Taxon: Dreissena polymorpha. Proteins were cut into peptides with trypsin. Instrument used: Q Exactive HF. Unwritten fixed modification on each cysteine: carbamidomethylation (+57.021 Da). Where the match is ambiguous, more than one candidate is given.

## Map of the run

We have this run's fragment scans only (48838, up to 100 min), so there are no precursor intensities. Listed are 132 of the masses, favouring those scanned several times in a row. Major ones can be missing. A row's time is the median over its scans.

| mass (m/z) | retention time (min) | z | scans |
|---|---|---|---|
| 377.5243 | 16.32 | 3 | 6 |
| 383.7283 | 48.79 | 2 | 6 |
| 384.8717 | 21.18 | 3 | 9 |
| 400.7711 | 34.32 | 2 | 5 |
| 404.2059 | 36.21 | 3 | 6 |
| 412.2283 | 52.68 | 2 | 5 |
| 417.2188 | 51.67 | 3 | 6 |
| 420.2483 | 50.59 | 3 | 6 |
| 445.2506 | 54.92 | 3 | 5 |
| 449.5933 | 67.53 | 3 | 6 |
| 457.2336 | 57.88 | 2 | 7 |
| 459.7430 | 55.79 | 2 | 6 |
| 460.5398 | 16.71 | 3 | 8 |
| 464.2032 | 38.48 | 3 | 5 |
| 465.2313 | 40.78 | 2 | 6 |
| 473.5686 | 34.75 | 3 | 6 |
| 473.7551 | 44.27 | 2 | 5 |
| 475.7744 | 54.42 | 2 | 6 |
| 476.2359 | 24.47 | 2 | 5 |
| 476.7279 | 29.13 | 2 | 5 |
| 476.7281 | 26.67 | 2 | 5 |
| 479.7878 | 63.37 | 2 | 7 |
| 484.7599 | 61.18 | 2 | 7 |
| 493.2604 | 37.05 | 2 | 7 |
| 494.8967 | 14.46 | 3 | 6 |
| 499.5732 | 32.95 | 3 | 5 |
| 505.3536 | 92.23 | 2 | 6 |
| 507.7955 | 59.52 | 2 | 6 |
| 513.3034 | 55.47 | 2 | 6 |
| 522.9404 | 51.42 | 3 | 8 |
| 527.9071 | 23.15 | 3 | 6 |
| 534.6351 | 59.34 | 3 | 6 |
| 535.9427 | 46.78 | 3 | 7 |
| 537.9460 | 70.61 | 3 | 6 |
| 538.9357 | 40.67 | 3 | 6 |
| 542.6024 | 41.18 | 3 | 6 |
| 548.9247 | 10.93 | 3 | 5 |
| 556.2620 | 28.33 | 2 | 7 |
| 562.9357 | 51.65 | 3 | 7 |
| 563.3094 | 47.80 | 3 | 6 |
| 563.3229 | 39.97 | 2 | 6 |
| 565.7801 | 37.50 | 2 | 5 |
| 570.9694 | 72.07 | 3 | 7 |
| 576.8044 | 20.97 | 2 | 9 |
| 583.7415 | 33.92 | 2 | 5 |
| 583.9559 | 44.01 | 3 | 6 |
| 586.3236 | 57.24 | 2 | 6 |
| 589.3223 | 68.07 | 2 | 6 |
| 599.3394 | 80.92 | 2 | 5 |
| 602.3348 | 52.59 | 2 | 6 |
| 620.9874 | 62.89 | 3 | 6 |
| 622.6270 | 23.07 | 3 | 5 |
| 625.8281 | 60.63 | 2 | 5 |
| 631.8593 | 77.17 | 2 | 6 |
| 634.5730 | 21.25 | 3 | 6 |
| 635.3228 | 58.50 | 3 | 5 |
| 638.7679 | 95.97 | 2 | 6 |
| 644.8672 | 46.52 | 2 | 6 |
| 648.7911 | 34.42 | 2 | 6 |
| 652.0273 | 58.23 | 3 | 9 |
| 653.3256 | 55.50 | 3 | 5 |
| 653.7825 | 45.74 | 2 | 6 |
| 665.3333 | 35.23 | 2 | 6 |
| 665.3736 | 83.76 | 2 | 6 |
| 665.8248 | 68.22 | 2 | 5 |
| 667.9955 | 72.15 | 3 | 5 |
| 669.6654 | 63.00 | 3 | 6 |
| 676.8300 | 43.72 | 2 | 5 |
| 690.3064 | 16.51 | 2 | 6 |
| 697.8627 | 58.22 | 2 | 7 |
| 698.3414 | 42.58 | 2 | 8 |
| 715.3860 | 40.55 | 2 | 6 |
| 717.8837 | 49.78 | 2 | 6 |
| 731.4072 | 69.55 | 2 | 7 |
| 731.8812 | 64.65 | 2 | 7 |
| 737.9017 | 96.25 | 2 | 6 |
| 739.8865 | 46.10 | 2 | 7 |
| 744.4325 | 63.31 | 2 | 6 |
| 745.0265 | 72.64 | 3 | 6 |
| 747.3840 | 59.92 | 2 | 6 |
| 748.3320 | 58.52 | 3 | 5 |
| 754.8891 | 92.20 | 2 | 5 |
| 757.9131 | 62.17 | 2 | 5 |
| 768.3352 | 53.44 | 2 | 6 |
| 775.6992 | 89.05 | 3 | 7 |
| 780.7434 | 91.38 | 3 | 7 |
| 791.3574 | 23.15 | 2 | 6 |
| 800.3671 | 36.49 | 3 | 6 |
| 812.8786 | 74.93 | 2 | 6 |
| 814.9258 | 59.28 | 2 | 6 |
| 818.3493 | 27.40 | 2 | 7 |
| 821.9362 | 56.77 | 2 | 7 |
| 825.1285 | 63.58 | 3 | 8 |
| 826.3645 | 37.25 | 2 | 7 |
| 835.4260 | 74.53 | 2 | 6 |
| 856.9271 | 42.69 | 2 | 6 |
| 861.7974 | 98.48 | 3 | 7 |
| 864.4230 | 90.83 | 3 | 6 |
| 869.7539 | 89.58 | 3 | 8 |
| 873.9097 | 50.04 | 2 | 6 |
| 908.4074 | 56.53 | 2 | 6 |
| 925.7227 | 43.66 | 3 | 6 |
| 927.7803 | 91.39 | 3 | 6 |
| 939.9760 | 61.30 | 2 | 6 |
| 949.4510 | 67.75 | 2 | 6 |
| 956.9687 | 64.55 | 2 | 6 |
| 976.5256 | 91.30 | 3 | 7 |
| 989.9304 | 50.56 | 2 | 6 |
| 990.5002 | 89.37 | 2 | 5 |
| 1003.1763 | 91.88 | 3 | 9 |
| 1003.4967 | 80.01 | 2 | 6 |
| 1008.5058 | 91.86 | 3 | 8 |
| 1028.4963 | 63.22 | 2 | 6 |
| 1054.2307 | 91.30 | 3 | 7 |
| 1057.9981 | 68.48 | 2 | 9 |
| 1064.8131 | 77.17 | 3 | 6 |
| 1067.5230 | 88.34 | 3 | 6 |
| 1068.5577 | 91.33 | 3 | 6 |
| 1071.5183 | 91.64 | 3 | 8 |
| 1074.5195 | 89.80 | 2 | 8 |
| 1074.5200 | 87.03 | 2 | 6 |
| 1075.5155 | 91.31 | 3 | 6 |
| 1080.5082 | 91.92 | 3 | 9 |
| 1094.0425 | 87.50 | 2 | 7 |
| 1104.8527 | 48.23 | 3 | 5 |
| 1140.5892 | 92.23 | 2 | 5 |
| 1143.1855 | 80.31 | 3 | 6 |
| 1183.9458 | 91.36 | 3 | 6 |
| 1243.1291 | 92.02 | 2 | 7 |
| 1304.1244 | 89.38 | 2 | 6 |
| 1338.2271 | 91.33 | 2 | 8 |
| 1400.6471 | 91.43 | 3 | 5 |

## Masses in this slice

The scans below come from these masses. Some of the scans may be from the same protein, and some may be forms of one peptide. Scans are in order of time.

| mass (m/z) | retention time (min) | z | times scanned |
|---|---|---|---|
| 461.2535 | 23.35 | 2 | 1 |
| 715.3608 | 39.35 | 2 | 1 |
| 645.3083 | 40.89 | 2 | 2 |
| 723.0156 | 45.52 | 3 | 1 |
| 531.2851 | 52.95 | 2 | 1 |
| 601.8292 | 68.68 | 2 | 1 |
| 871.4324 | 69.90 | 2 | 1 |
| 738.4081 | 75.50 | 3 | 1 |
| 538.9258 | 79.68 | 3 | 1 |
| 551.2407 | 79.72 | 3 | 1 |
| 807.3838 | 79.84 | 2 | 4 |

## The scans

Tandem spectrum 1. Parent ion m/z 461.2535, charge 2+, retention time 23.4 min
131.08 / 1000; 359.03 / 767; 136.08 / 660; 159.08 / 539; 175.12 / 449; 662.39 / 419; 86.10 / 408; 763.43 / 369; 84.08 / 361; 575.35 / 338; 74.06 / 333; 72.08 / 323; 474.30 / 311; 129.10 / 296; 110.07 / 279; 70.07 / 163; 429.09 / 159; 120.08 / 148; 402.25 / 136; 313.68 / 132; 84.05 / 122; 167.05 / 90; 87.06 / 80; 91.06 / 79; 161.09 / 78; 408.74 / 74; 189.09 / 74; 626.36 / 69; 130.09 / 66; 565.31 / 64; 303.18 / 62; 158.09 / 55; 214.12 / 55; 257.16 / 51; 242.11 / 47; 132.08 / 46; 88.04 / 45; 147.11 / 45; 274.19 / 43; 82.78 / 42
Peak identities: 175.12 (y1), 274.19 (y2), 474.30 (y4), 575.35 (y5), 662.39 (y6), 763.43 (y7), 159.08 (b2), 158.09 (y1-NH3), 257.16 (y2-NH3), 408.74 (y8-H2O^2+), 242.11 (b3-H2O), 131.08 (a2), 161.09 (TS-CO internal), 189.09 (TS internal), 72.08 (V immonium), 74.06 (T immonium), 86.10 (L/I immonium)
Likeliest peptide: SATSTSIVR
Chance of being right: 0.99
Source protein: SUEL-type lectin domain-containing protein (DPMN_111319, A0A9D4QNP7)

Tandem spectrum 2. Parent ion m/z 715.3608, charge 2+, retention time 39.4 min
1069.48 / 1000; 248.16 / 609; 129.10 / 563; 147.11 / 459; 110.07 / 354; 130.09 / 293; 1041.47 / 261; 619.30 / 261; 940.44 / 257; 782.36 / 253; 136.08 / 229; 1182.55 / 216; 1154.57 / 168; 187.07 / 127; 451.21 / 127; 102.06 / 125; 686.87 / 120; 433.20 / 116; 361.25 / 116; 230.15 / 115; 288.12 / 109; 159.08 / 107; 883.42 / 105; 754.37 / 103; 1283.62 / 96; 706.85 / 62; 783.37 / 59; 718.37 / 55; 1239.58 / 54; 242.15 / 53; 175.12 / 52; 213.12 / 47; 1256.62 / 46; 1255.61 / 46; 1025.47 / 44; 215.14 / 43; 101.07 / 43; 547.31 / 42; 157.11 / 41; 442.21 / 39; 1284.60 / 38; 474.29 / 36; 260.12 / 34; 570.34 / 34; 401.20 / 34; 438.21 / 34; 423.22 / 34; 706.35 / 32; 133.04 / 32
Peak identities: 147.11 (y1), 248.16 (y2), 361.25 (y3), 547.31 (y5), 451.21 (b3), 619.30 (b5), 782.36 (b6), 883.42 (b7), 442.21 (b7^2+), 940.44 (b8), 1069.48 (b9), 1182.55 (b10), 1283.62 (b11), 129.10 (y1-H2O), 130.09 (y1-NH3), 230.15 (y2-H2O), 1255.61 (y11-H2O), 433.20 (b3-H2O), 423.22 (a3), 754.37 (a6), 1154.57 (a10), 706.35 (parent-H2O^2+), 706.85 (parent-NH3^2+), 159.08 (TG internal), 187.07 (GE internal), 215.14 (IT internal), 288.12 (TGE internal), 401.20 (TGEI internal), 102.06 (E immonium), 136.08 (Y immonium), 1256.62 (y11-H2O iso1)
Likeliest peptide: RYMPAYTGEITK
Chance of being right: 0.99
Source protein: Calponin-homology (CH) domain-containing protein (DPMN_010357, A0A9D4S1G5)

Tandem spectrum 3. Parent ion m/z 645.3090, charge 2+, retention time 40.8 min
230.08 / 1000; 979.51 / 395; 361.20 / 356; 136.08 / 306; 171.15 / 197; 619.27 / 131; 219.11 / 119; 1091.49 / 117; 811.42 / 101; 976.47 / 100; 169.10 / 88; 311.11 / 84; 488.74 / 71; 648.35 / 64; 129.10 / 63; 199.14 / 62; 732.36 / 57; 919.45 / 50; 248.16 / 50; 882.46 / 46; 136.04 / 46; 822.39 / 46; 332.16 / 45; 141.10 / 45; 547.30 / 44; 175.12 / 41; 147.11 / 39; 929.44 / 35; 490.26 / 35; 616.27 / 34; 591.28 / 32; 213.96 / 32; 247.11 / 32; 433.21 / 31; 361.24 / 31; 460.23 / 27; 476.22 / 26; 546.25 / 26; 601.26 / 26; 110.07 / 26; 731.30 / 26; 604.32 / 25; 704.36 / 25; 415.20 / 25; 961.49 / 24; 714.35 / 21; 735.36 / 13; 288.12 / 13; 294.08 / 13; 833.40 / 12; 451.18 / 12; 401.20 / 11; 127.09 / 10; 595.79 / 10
Compared with scan 2, the neutral mass is about 140.10 Da lighter. Recurring here: scan 2's y1, y2, y3 and y5. Shifted by that mass: that scan's b3 to 311.11 (b2 here).
Peak identities: 147.11 (y1), 248.16 (y2), 361.24 (y3), 547.30 (y5), 648.35 (y6), 811.42 (y7), 882.46 (y8), 979.51 (y9), 490.26 (y9^2+), 311.11 (b2), 129.10 (y1-H2O), 961.49 (y9-H2O), 247.11 (b2-CH4SO), 415.20 (b4-CH4SO), 288.12 (TGE internal), 332.16 (PAY internal), 401.20 (TGEI internal), 433.21 (PAYT internal), 451.18 (YTGE internal), 619.27 (PAYTGE internal), 136.08 (Y immonium)
Likeliest peptide: YM[Oxidation]PAYTGEITK
Chance of being right: 0.99
Source protein: Calponin-homology (CH) domain-containing protein (DPMN_010357, A0A9D4S1G5)
Likely interfering peptide: VVDGPSMKDWR, charge 2, m/z 645.32; its peaks: 175.12 (y1), 199.14 (b2), 361.20 (y2), 476.22 (y3), 604.32 (y4), 735.36 (y5), 822.39 (y6), 919.45 (y7), 929.44 (b9), 976.47 (y8), 1091.49 (y9)

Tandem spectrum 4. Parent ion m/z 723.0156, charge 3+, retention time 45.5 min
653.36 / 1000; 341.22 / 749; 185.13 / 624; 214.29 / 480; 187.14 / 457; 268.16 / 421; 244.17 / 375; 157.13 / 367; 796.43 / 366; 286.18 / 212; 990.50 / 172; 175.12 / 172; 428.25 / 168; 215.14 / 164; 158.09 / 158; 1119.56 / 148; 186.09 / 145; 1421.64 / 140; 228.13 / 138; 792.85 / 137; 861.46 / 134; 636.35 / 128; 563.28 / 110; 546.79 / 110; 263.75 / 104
Peak identities: 244.17 (y2), 341.22 (y3), 428.25 (y4), 653.36 (y6), 861.46 (y8), 990.50 (y9), 185.13 (b2), 286.18 (b3), 268.16 (b3-H2O), 157.13 (a2), 158.09 (NA-CO internal), 186.09 (NA internal), 187.14 (TL-CO internal), 215.14 (TL internal), 228.13 (LN internal)
Likeliest peptide: LATLNAYDDAEEAHPQSPPK
Chance of being right: 0.90
Source protein: Neuronal membrane glycoprotein M6-b (DPMN_107315, A0A9D4K6X4)

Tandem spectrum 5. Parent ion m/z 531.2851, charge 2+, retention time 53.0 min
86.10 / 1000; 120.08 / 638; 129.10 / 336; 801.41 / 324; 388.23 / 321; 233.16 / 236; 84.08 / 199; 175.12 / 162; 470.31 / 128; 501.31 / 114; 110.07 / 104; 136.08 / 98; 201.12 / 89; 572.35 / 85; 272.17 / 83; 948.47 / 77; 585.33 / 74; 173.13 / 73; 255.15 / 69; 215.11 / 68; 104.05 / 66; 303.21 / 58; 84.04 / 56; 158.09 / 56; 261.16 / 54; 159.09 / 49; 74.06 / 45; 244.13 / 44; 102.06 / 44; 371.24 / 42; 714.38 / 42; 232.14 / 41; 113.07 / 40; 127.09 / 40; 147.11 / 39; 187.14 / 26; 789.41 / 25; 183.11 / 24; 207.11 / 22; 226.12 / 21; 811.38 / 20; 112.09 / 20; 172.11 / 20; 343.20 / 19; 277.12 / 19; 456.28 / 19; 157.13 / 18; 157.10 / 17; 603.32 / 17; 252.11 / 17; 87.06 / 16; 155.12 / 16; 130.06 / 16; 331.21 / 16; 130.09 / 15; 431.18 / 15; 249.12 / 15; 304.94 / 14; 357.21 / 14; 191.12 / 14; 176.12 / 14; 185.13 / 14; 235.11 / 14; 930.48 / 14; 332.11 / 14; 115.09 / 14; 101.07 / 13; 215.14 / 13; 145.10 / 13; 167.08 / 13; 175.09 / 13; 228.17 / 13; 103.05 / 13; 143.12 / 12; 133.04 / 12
Peak identities: 175.12 (y1), 272.17 (y2), 371.24 (y3), 470.31 (y4), 585.33 (y5), 714.38 (y6), 801.41 (y7), 948.47 (y8), 261.16 (b2), 158.09 (y1-NH3), 255.15 (y2-NH3), 930.48 (y8-H2O), 233.16 (a2), 207.11 (FS-CO internal), 235.11 (FS internal), 332.11 (SED internal), 431.18 (SEDV internal), 84.04 (E-H2O immonium), 86.10 (L/I immonium), 102.06 (E immonium), 112.09 (R-NH3 immonium), 120.08 (F immonium), 176.12 (y1 iso1)
Likeliest peptide: IFSEDVVPR
Chance of being right: 0.99
Source protein: NAD-dependent protein deacetylase (DPMN_094825, A0A9D4L5E3)

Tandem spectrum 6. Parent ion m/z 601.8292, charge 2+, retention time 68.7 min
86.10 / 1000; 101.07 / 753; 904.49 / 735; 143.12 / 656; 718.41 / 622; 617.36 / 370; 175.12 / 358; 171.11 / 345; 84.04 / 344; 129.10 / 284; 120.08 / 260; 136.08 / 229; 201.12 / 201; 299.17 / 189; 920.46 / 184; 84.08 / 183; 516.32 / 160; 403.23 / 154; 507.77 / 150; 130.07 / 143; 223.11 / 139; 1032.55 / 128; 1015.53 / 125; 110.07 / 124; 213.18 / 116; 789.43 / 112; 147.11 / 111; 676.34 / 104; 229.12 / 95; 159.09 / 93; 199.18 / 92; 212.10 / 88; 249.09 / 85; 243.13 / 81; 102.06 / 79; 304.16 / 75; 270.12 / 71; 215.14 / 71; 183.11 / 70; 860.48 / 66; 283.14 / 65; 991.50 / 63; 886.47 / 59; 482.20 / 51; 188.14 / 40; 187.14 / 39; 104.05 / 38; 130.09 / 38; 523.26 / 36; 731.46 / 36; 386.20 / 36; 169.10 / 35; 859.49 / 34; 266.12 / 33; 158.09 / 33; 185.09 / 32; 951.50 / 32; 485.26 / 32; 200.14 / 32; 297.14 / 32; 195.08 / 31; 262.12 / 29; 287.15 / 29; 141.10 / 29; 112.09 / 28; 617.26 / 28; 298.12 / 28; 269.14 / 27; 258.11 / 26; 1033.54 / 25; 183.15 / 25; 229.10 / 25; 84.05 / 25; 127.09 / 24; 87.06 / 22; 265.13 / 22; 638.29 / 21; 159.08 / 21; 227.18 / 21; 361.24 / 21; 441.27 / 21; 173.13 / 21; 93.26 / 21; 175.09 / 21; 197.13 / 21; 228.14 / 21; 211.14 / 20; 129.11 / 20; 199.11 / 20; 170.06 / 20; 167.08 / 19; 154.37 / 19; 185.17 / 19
Peak identities: 175.12 (y1), 304.16 (y2), 403.23 (y3), 516.32 (y4), 617.36 (y5), 718.41 (y6), 904.49 (y7), 1032.55 (y8), 171.11 (b2), 299.17 (b3), 485.26 (b4), 158.09 (y1-NH3), 386.20 (y3-NH3), 886.47 (y7-H2O), 507.77 (y8-H2O^2+), 143.12 (a2), 187.14 (TI-CO internal), 197.13 (TI-H2O internal), 201.12 (VE-CO internal), 215.14 (TI internal), 229.12 (VE internal), 84.04 (E-H2O immonium), 86.10 (L/I immonium), 101.07 (Q immonium), 102.06 (E immonium), 112.09 (R-NH3 immonium), 159.09 (W immonium)
Likeliest peptide: GLQWTTIVER
Chance of being right: 0.99
Source protein: non-specific serine/threonine protein kinase (DPMN_097458, A0A9D4LBT6)

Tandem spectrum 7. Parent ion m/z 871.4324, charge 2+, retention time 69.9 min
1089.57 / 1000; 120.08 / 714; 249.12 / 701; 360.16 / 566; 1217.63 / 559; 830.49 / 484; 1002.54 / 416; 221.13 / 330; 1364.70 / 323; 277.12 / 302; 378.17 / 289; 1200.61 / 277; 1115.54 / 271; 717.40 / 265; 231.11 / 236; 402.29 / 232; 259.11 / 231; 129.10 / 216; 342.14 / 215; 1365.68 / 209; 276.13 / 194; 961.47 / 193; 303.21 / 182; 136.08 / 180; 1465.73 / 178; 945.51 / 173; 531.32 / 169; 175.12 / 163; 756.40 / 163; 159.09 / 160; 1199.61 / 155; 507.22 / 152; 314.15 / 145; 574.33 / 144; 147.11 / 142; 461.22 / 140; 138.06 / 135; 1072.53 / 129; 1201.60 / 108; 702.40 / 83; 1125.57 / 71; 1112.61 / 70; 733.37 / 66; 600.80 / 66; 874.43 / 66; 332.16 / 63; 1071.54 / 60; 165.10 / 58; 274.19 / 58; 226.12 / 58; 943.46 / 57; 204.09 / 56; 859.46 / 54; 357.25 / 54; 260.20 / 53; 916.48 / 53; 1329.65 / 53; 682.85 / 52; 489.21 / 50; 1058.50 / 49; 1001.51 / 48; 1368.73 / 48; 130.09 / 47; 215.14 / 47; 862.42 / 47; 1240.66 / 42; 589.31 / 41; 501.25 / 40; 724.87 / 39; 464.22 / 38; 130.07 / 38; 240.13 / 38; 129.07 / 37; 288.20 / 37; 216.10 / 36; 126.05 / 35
Peak identities: 147.11 (y1), 303.21 (y2), 402.29 (y3), 531.32 (y4), 717.40 (y5), 830.49 (y6), 945.51 (y7), 1002.54 (y8), 1089.57 (y9), 1217.63 (y10), 1364.70 (y11), 682.85 (y11^2+), 1465.73 (y12), 733.37 (y12^2+), 277.12 (b2), 378.17 (b3), 129.10 (y1-H2O), 130.09 (y1-NH3), 1199.61 (y10-H2O), 600.80 (y10-NH3^2+), 724.87 (y12-NH3^2+), 259.11 (b2-H2O), 360.16 (b3-H2O), 507.22 (b4-H2O), 249.12 (a2), 862.42 (parent-H2O^2+), 276.13 (FQ internal), 464.22 (TFQS internal), 120.08 (F immonium), 159.09 (W immonium)
Likeliest peptide: EFTFQSGDLWEVRK
Chance of being right: 0.99
Source protein: Calponin-homology (CH) domain-containing protein (DPMN_010357, A0A9D4S1G5)
Likely interfering peptide: TIYHLQPSGQFIIGGPQSDAGLTGR, charge 3, m/z 871.79; its peaks: 175.12 (y1), 215.14 (b2), 574.33 (y6), 756.40 (b6), 1115.54 (y12), 1125.57 (b10)

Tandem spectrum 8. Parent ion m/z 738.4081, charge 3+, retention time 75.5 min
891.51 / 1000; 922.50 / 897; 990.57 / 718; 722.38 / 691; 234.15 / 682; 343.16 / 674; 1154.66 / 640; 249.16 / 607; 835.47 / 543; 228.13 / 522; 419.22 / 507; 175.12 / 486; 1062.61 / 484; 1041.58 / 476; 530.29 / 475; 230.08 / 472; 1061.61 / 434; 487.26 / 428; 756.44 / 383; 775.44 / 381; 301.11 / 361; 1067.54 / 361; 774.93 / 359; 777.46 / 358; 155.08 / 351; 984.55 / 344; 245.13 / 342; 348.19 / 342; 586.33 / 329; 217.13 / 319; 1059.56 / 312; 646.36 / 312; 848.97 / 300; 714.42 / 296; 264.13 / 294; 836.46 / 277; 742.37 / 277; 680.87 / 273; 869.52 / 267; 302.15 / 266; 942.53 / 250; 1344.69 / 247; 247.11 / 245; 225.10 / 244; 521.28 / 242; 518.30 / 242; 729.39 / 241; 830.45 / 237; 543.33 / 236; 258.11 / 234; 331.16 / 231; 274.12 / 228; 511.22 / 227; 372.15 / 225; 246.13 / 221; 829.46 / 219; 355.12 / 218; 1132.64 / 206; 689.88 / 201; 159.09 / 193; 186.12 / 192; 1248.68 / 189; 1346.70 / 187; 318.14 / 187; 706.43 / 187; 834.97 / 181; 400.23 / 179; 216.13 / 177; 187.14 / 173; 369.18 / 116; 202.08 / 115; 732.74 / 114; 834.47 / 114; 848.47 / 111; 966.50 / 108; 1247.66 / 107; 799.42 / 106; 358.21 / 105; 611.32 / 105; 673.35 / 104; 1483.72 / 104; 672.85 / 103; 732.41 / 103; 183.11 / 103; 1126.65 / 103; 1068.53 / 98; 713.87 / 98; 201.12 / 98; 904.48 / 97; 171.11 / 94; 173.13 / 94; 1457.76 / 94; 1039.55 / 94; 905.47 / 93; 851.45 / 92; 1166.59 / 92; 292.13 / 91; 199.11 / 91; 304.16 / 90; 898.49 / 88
Peak identities: 234.15 (y2), 348.19 (y3), 419.22 (y4), 518.30 (y5), 722.38 (y7), 835.47 (y8), 922.50 (y9), 1059.56 (y10), 530.29 (y10^2+), 1344.69 (y13), 672.85 (y13^2+), 1457.76 (y14), 729.39 (y14^2+), 186.12 (b2), 543.33 (b5), 756.44 (b7), 869.52 (b8), 984.55 (b9), 1041.58 (b10), 521.28 (b10^2+), 1154.66 (b11), 646.36 (b12^2+), 689.88 (b13^2+), 774.93 (b15^2+), 848.47 (b16^2+), 216.13 (y2-H2O), 331.16 (y3-NH3), 904.48 (y9-H2O), 905.47 (y9-NH3), 680.87 (b13-H2O^2+), 732.41 (parent-H2O^3+), 732.74 (parent-NH3^3+), 302.15 (GPF internal), 304.16 (GFV internal), 358.21 (PFL internal), 673.35 (y13^2+ iso1), 775.44 (b15^2+ iso1)
Likeliest peptide: KGPFLNVLN[Deamidated]GIHSLGFVANSK
Chance of being right: 0.99
Source protein: Calponin-homology (CH) domain-containing protein (DPMN_010357, A0A9D4S1G5)

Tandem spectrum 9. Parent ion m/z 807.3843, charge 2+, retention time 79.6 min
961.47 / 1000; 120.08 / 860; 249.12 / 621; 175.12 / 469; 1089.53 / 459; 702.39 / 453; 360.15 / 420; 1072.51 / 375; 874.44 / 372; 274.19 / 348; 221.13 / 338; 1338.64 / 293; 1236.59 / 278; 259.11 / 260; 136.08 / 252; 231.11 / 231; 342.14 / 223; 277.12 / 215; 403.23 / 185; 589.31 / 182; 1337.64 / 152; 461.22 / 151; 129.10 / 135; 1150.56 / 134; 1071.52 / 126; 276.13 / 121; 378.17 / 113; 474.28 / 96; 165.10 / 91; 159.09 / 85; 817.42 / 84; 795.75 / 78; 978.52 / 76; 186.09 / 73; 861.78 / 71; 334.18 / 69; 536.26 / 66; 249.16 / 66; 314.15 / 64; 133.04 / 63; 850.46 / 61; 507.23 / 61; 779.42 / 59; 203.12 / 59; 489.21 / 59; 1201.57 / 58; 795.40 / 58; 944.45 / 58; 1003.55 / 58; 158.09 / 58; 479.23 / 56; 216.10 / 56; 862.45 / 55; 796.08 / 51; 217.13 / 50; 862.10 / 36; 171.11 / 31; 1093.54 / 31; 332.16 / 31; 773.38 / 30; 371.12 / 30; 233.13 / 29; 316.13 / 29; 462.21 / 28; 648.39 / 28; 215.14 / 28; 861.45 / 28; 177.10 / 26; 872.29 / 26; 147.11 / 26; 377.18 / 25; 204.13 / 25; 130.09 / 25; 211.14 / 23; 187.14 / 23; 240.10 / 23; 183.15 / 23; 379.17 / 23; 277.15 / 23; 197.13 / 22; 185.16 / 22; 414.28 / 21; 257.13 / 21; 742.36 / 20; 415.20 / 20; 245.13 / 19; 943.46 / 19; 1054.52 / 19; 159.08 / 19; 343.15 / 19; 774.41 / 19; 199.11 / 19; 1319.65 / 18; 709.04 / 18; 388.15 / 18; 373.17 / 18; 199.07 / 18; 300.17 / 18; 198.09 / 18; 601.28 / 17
Relative to scan 7, the neutral mass is about 128.10 Da lighter. The peaks in common include scan 7's b2 and b3. Moved by the same mass: that scan's y2 to 175.12 (y1 here), y3 to 274.19 (y2 here), y4 to 403.23 (y3 here), y5 to 589.31 (y4 here), y6 to 702.39 (y5 here).
Peak identities: 175.12 (y1), 274.19 (y2), 403.23 (y3), 589.31 (y4), 702.39 (y5), 817.42 (y6), 874.44 (y7), 961.47 (y8), 1089.53 (y9), 1236.59 (y10), 1337.64 (y11), 277.12 (b2), 378.17 (b3), 158.09 (y1-NH3), 943.46 (y8-H2O), 944.45 (y8-NH3), 1071.52 (y9-H2O), 1072.51 (y9-NH3), 536.26 (y9-H2O^2+), 1319.65 (y11-H2O), 259.11 (b2-H2O), 360.15 (b3-H2O), 507.23 (b4-H2O), 249.12 (a2), 198.09 (QS-H2O internal), 216.10 (QS internal), 276.13 (FQ internal), 300.17 (LW internal), 316.13 (WE internal), 373.17 (SGDL internal), 377.18 (TFQ internal), 388.15 (QSGD internal), 415.20 (DLW internal), 120.08 (F immonium), 159.09 (W immonium)
Likeliest peptide: EFTFQSGDLWEVR
Chance of being right: 0.99
Source protein: Calponin-homology (CH) domain-containing protein (DPMN_010357, A0A9D4S1G5)

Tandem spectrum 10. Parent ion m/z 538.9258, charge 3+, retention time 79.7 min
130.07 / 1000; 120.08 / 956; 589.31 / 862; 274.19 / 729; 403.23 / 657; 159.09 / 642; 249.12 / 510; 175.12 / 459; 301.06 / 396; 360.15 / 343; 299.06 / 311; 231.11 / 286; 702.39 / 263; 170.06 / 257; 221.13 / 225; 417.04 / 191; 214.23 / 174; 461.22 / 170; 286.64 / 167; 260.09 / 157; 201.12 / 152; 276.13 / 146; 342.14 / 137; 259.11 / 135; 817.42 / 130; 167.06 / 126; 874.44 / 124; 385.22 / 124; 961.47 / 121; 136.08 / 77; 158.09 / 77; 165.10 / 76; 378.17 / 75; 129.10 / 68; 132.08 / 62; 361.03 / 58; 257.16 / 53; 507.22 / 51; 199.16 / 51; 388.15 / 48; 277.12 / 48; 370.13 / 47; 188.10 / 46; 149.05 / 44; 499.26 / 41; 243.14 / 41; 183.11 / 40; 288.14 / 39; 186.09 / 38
Peak identities: 175.12 (y1), 274.19 (y2), 403.23 (y3), 589.31 (y4), 702.39 (y5), 817.42 (y6), 874.44 (y7), 961.47 (y8), 277.12 (b2), 378.17 (b3), 158.09 (y1-NH3), 257.16 (y2-NH3), 385.22 (y3-H2O), 286.64 (y4-NH3^2+), 259.11 (b2-H2O), 360.15 (b3-H2O), 507.22 (b4-H2O), 249.12 (a2), 260.09 (SGD internal), 276.13 (FQ internal), 388.15 (QSGD internal), 120.08 (F immonium), 159.09 (W immonium)
Likeliest peptide: EFTFQSGDLWEVR selected as M+1
Chance of being right: 0.99
Source protein: Calponin-homology (CH) domain-containing protein (DPMN_010357, A0A9D4S1G5)

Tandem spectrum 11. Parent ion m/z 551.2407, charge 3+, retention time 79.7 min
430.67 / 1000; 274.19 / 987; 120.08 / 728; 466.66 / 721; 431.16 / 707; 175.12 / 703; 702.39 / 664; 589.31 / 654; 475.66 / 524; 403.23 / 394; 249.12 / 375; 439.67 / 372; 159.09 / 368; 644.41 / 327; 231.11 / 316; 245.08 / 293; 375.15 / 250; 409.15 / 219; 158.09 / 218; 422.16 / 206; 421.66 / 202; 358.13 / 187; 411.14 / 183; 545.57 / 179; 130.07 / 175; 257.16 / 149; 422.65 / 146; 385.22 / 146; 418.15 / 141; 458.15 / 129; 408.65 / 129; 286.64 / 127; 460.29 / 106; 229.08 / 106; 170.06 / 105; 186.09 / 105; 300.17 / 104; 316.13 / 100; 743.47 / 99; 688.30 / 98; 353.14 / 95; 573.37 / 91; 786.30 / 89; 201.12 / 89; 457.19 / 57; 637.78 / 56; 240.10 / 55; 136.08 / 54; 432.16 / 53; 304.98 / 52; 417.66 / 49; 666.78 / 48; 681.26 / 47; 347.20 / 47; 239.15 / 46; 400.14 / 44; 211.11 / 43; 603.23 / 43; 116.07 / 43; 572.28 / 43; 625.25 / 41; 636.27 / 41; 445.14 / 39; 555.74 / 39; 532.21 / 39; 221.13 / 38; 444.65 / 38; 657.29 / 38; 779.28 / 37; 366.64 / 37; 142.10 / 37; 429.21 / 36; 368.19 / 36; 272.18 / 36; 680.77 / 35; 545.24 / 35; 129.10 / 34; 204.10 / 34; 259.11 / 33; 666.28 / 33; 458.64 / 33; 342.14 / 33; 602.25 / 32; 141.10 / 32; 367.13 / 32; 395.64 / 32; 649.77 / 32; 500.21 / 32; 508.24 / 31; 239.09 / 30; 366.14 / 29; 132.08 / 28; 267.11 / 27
Compared with scan 9, this peptide measures about 37.95 Da heavier. Shared peaks include scan 9's y1, y2, y3, y4 and y5.
Peak identities: 175.12 (y1), 274.19 (y2), 403.23 (y3), 589.31 (y4), 702.39 (y5), 500.21 (y8^2+), 637.78 (y10^2+), 688.30 (y11^2+), 158.09 (y1-NH3), 257.16 (y2-NH3), 385.22 (y3-H2O), 572.28 (y4-NH3), 286.64 (y4-NH3^2+), 555.74 (y9-NH3^2+), 259.11 (b2-H2O), 249.12 (a2), 545.24 (parent-H2O^3+), 545.57 (parent-NH3^3+), 272.18 (LW-CO internal), 300.17 (LW internal), 316.13 (WE internal), 120.08 (F immonium), 159.09 (W immonium)
Likeliest peptide: EFTFQSGDLWEVR and a calcium ion in place of two protons (+37.947 Da), position not fixed by the fragments
Chance of being right: 0.90
Source protein: Calponin-homology (CH) domain-containing protein (DPMN_010357, A0A9D4S1G5)

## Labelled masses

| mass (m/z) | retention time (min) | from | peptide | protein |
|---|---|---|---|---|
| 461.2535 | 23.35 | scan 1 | SATSTSIVR | SUEL-type lectin domain-containing protein (A0A9D4QNP7) |
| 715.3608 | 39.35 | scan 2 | RYMPAYTGEITK | Calponin-homology (CH) domain-containing protein (A0A9D4S1G5) |
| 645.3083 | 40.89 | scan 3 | YM[Oxidation]PAYTGEITK | Calponin-homology (CH) domain-containing protein (A0A9D4S1G5) |
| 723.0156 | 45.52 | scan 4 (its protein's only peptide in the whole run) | LATLNAYDDAEEAHPQSPPK | Neuronal membrane glycoprotein M6-b (A0A9D4K6X4) (rests on one peptide) |
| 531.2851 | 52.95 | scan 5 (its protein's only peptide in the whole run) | IFSEDVVPR | NAD-dependent protein deacetylase (A0A9D4L5E3) (rests on one peptide) |
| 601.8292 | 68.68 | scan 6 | GLQWTTIVER | non-specific serine/threonine protein kinase (A0A9D4LBT6) |
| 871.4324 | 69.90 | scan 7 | EFTFQSGDLWEVRK | Calponin-homology (CH) domain-containing protein (A0A9D4S1G5) |
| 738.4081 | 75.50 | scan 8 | KGPFLNVLN[Deamidated]GIHSLGFVANSK | Calponin-homology (CH) domain-containing protein (A0A9D4S1G5) |
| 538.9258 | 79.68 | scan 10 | EFTFQSGDLWEVR selected as M+1 | Calponin-homology (CH) domain-containing protein (A0A9D4S1G5) |
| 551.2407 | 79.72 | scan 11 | EFTFQSGDLWEVR with a calcium ion in place of two protons (+37.947 Da) (unlocalised) | Calponin-homology (CH) domain-containing protein (A0A9D4S1G5) |
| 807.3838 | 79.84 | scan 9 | EFTFQSGDLWEVR | Calponin-homology (CH) domain-containing protein (A0A9D4S1G5) |

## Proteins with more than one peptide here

- Scans 2, 3, 7, 8, 9, 10 and 11: 5 peptides of Calponin-homology (CH) domain-containing protein (DPMN_010357, A0A9D4S1G5). These scans cover residues 116-161 of its 166 residues.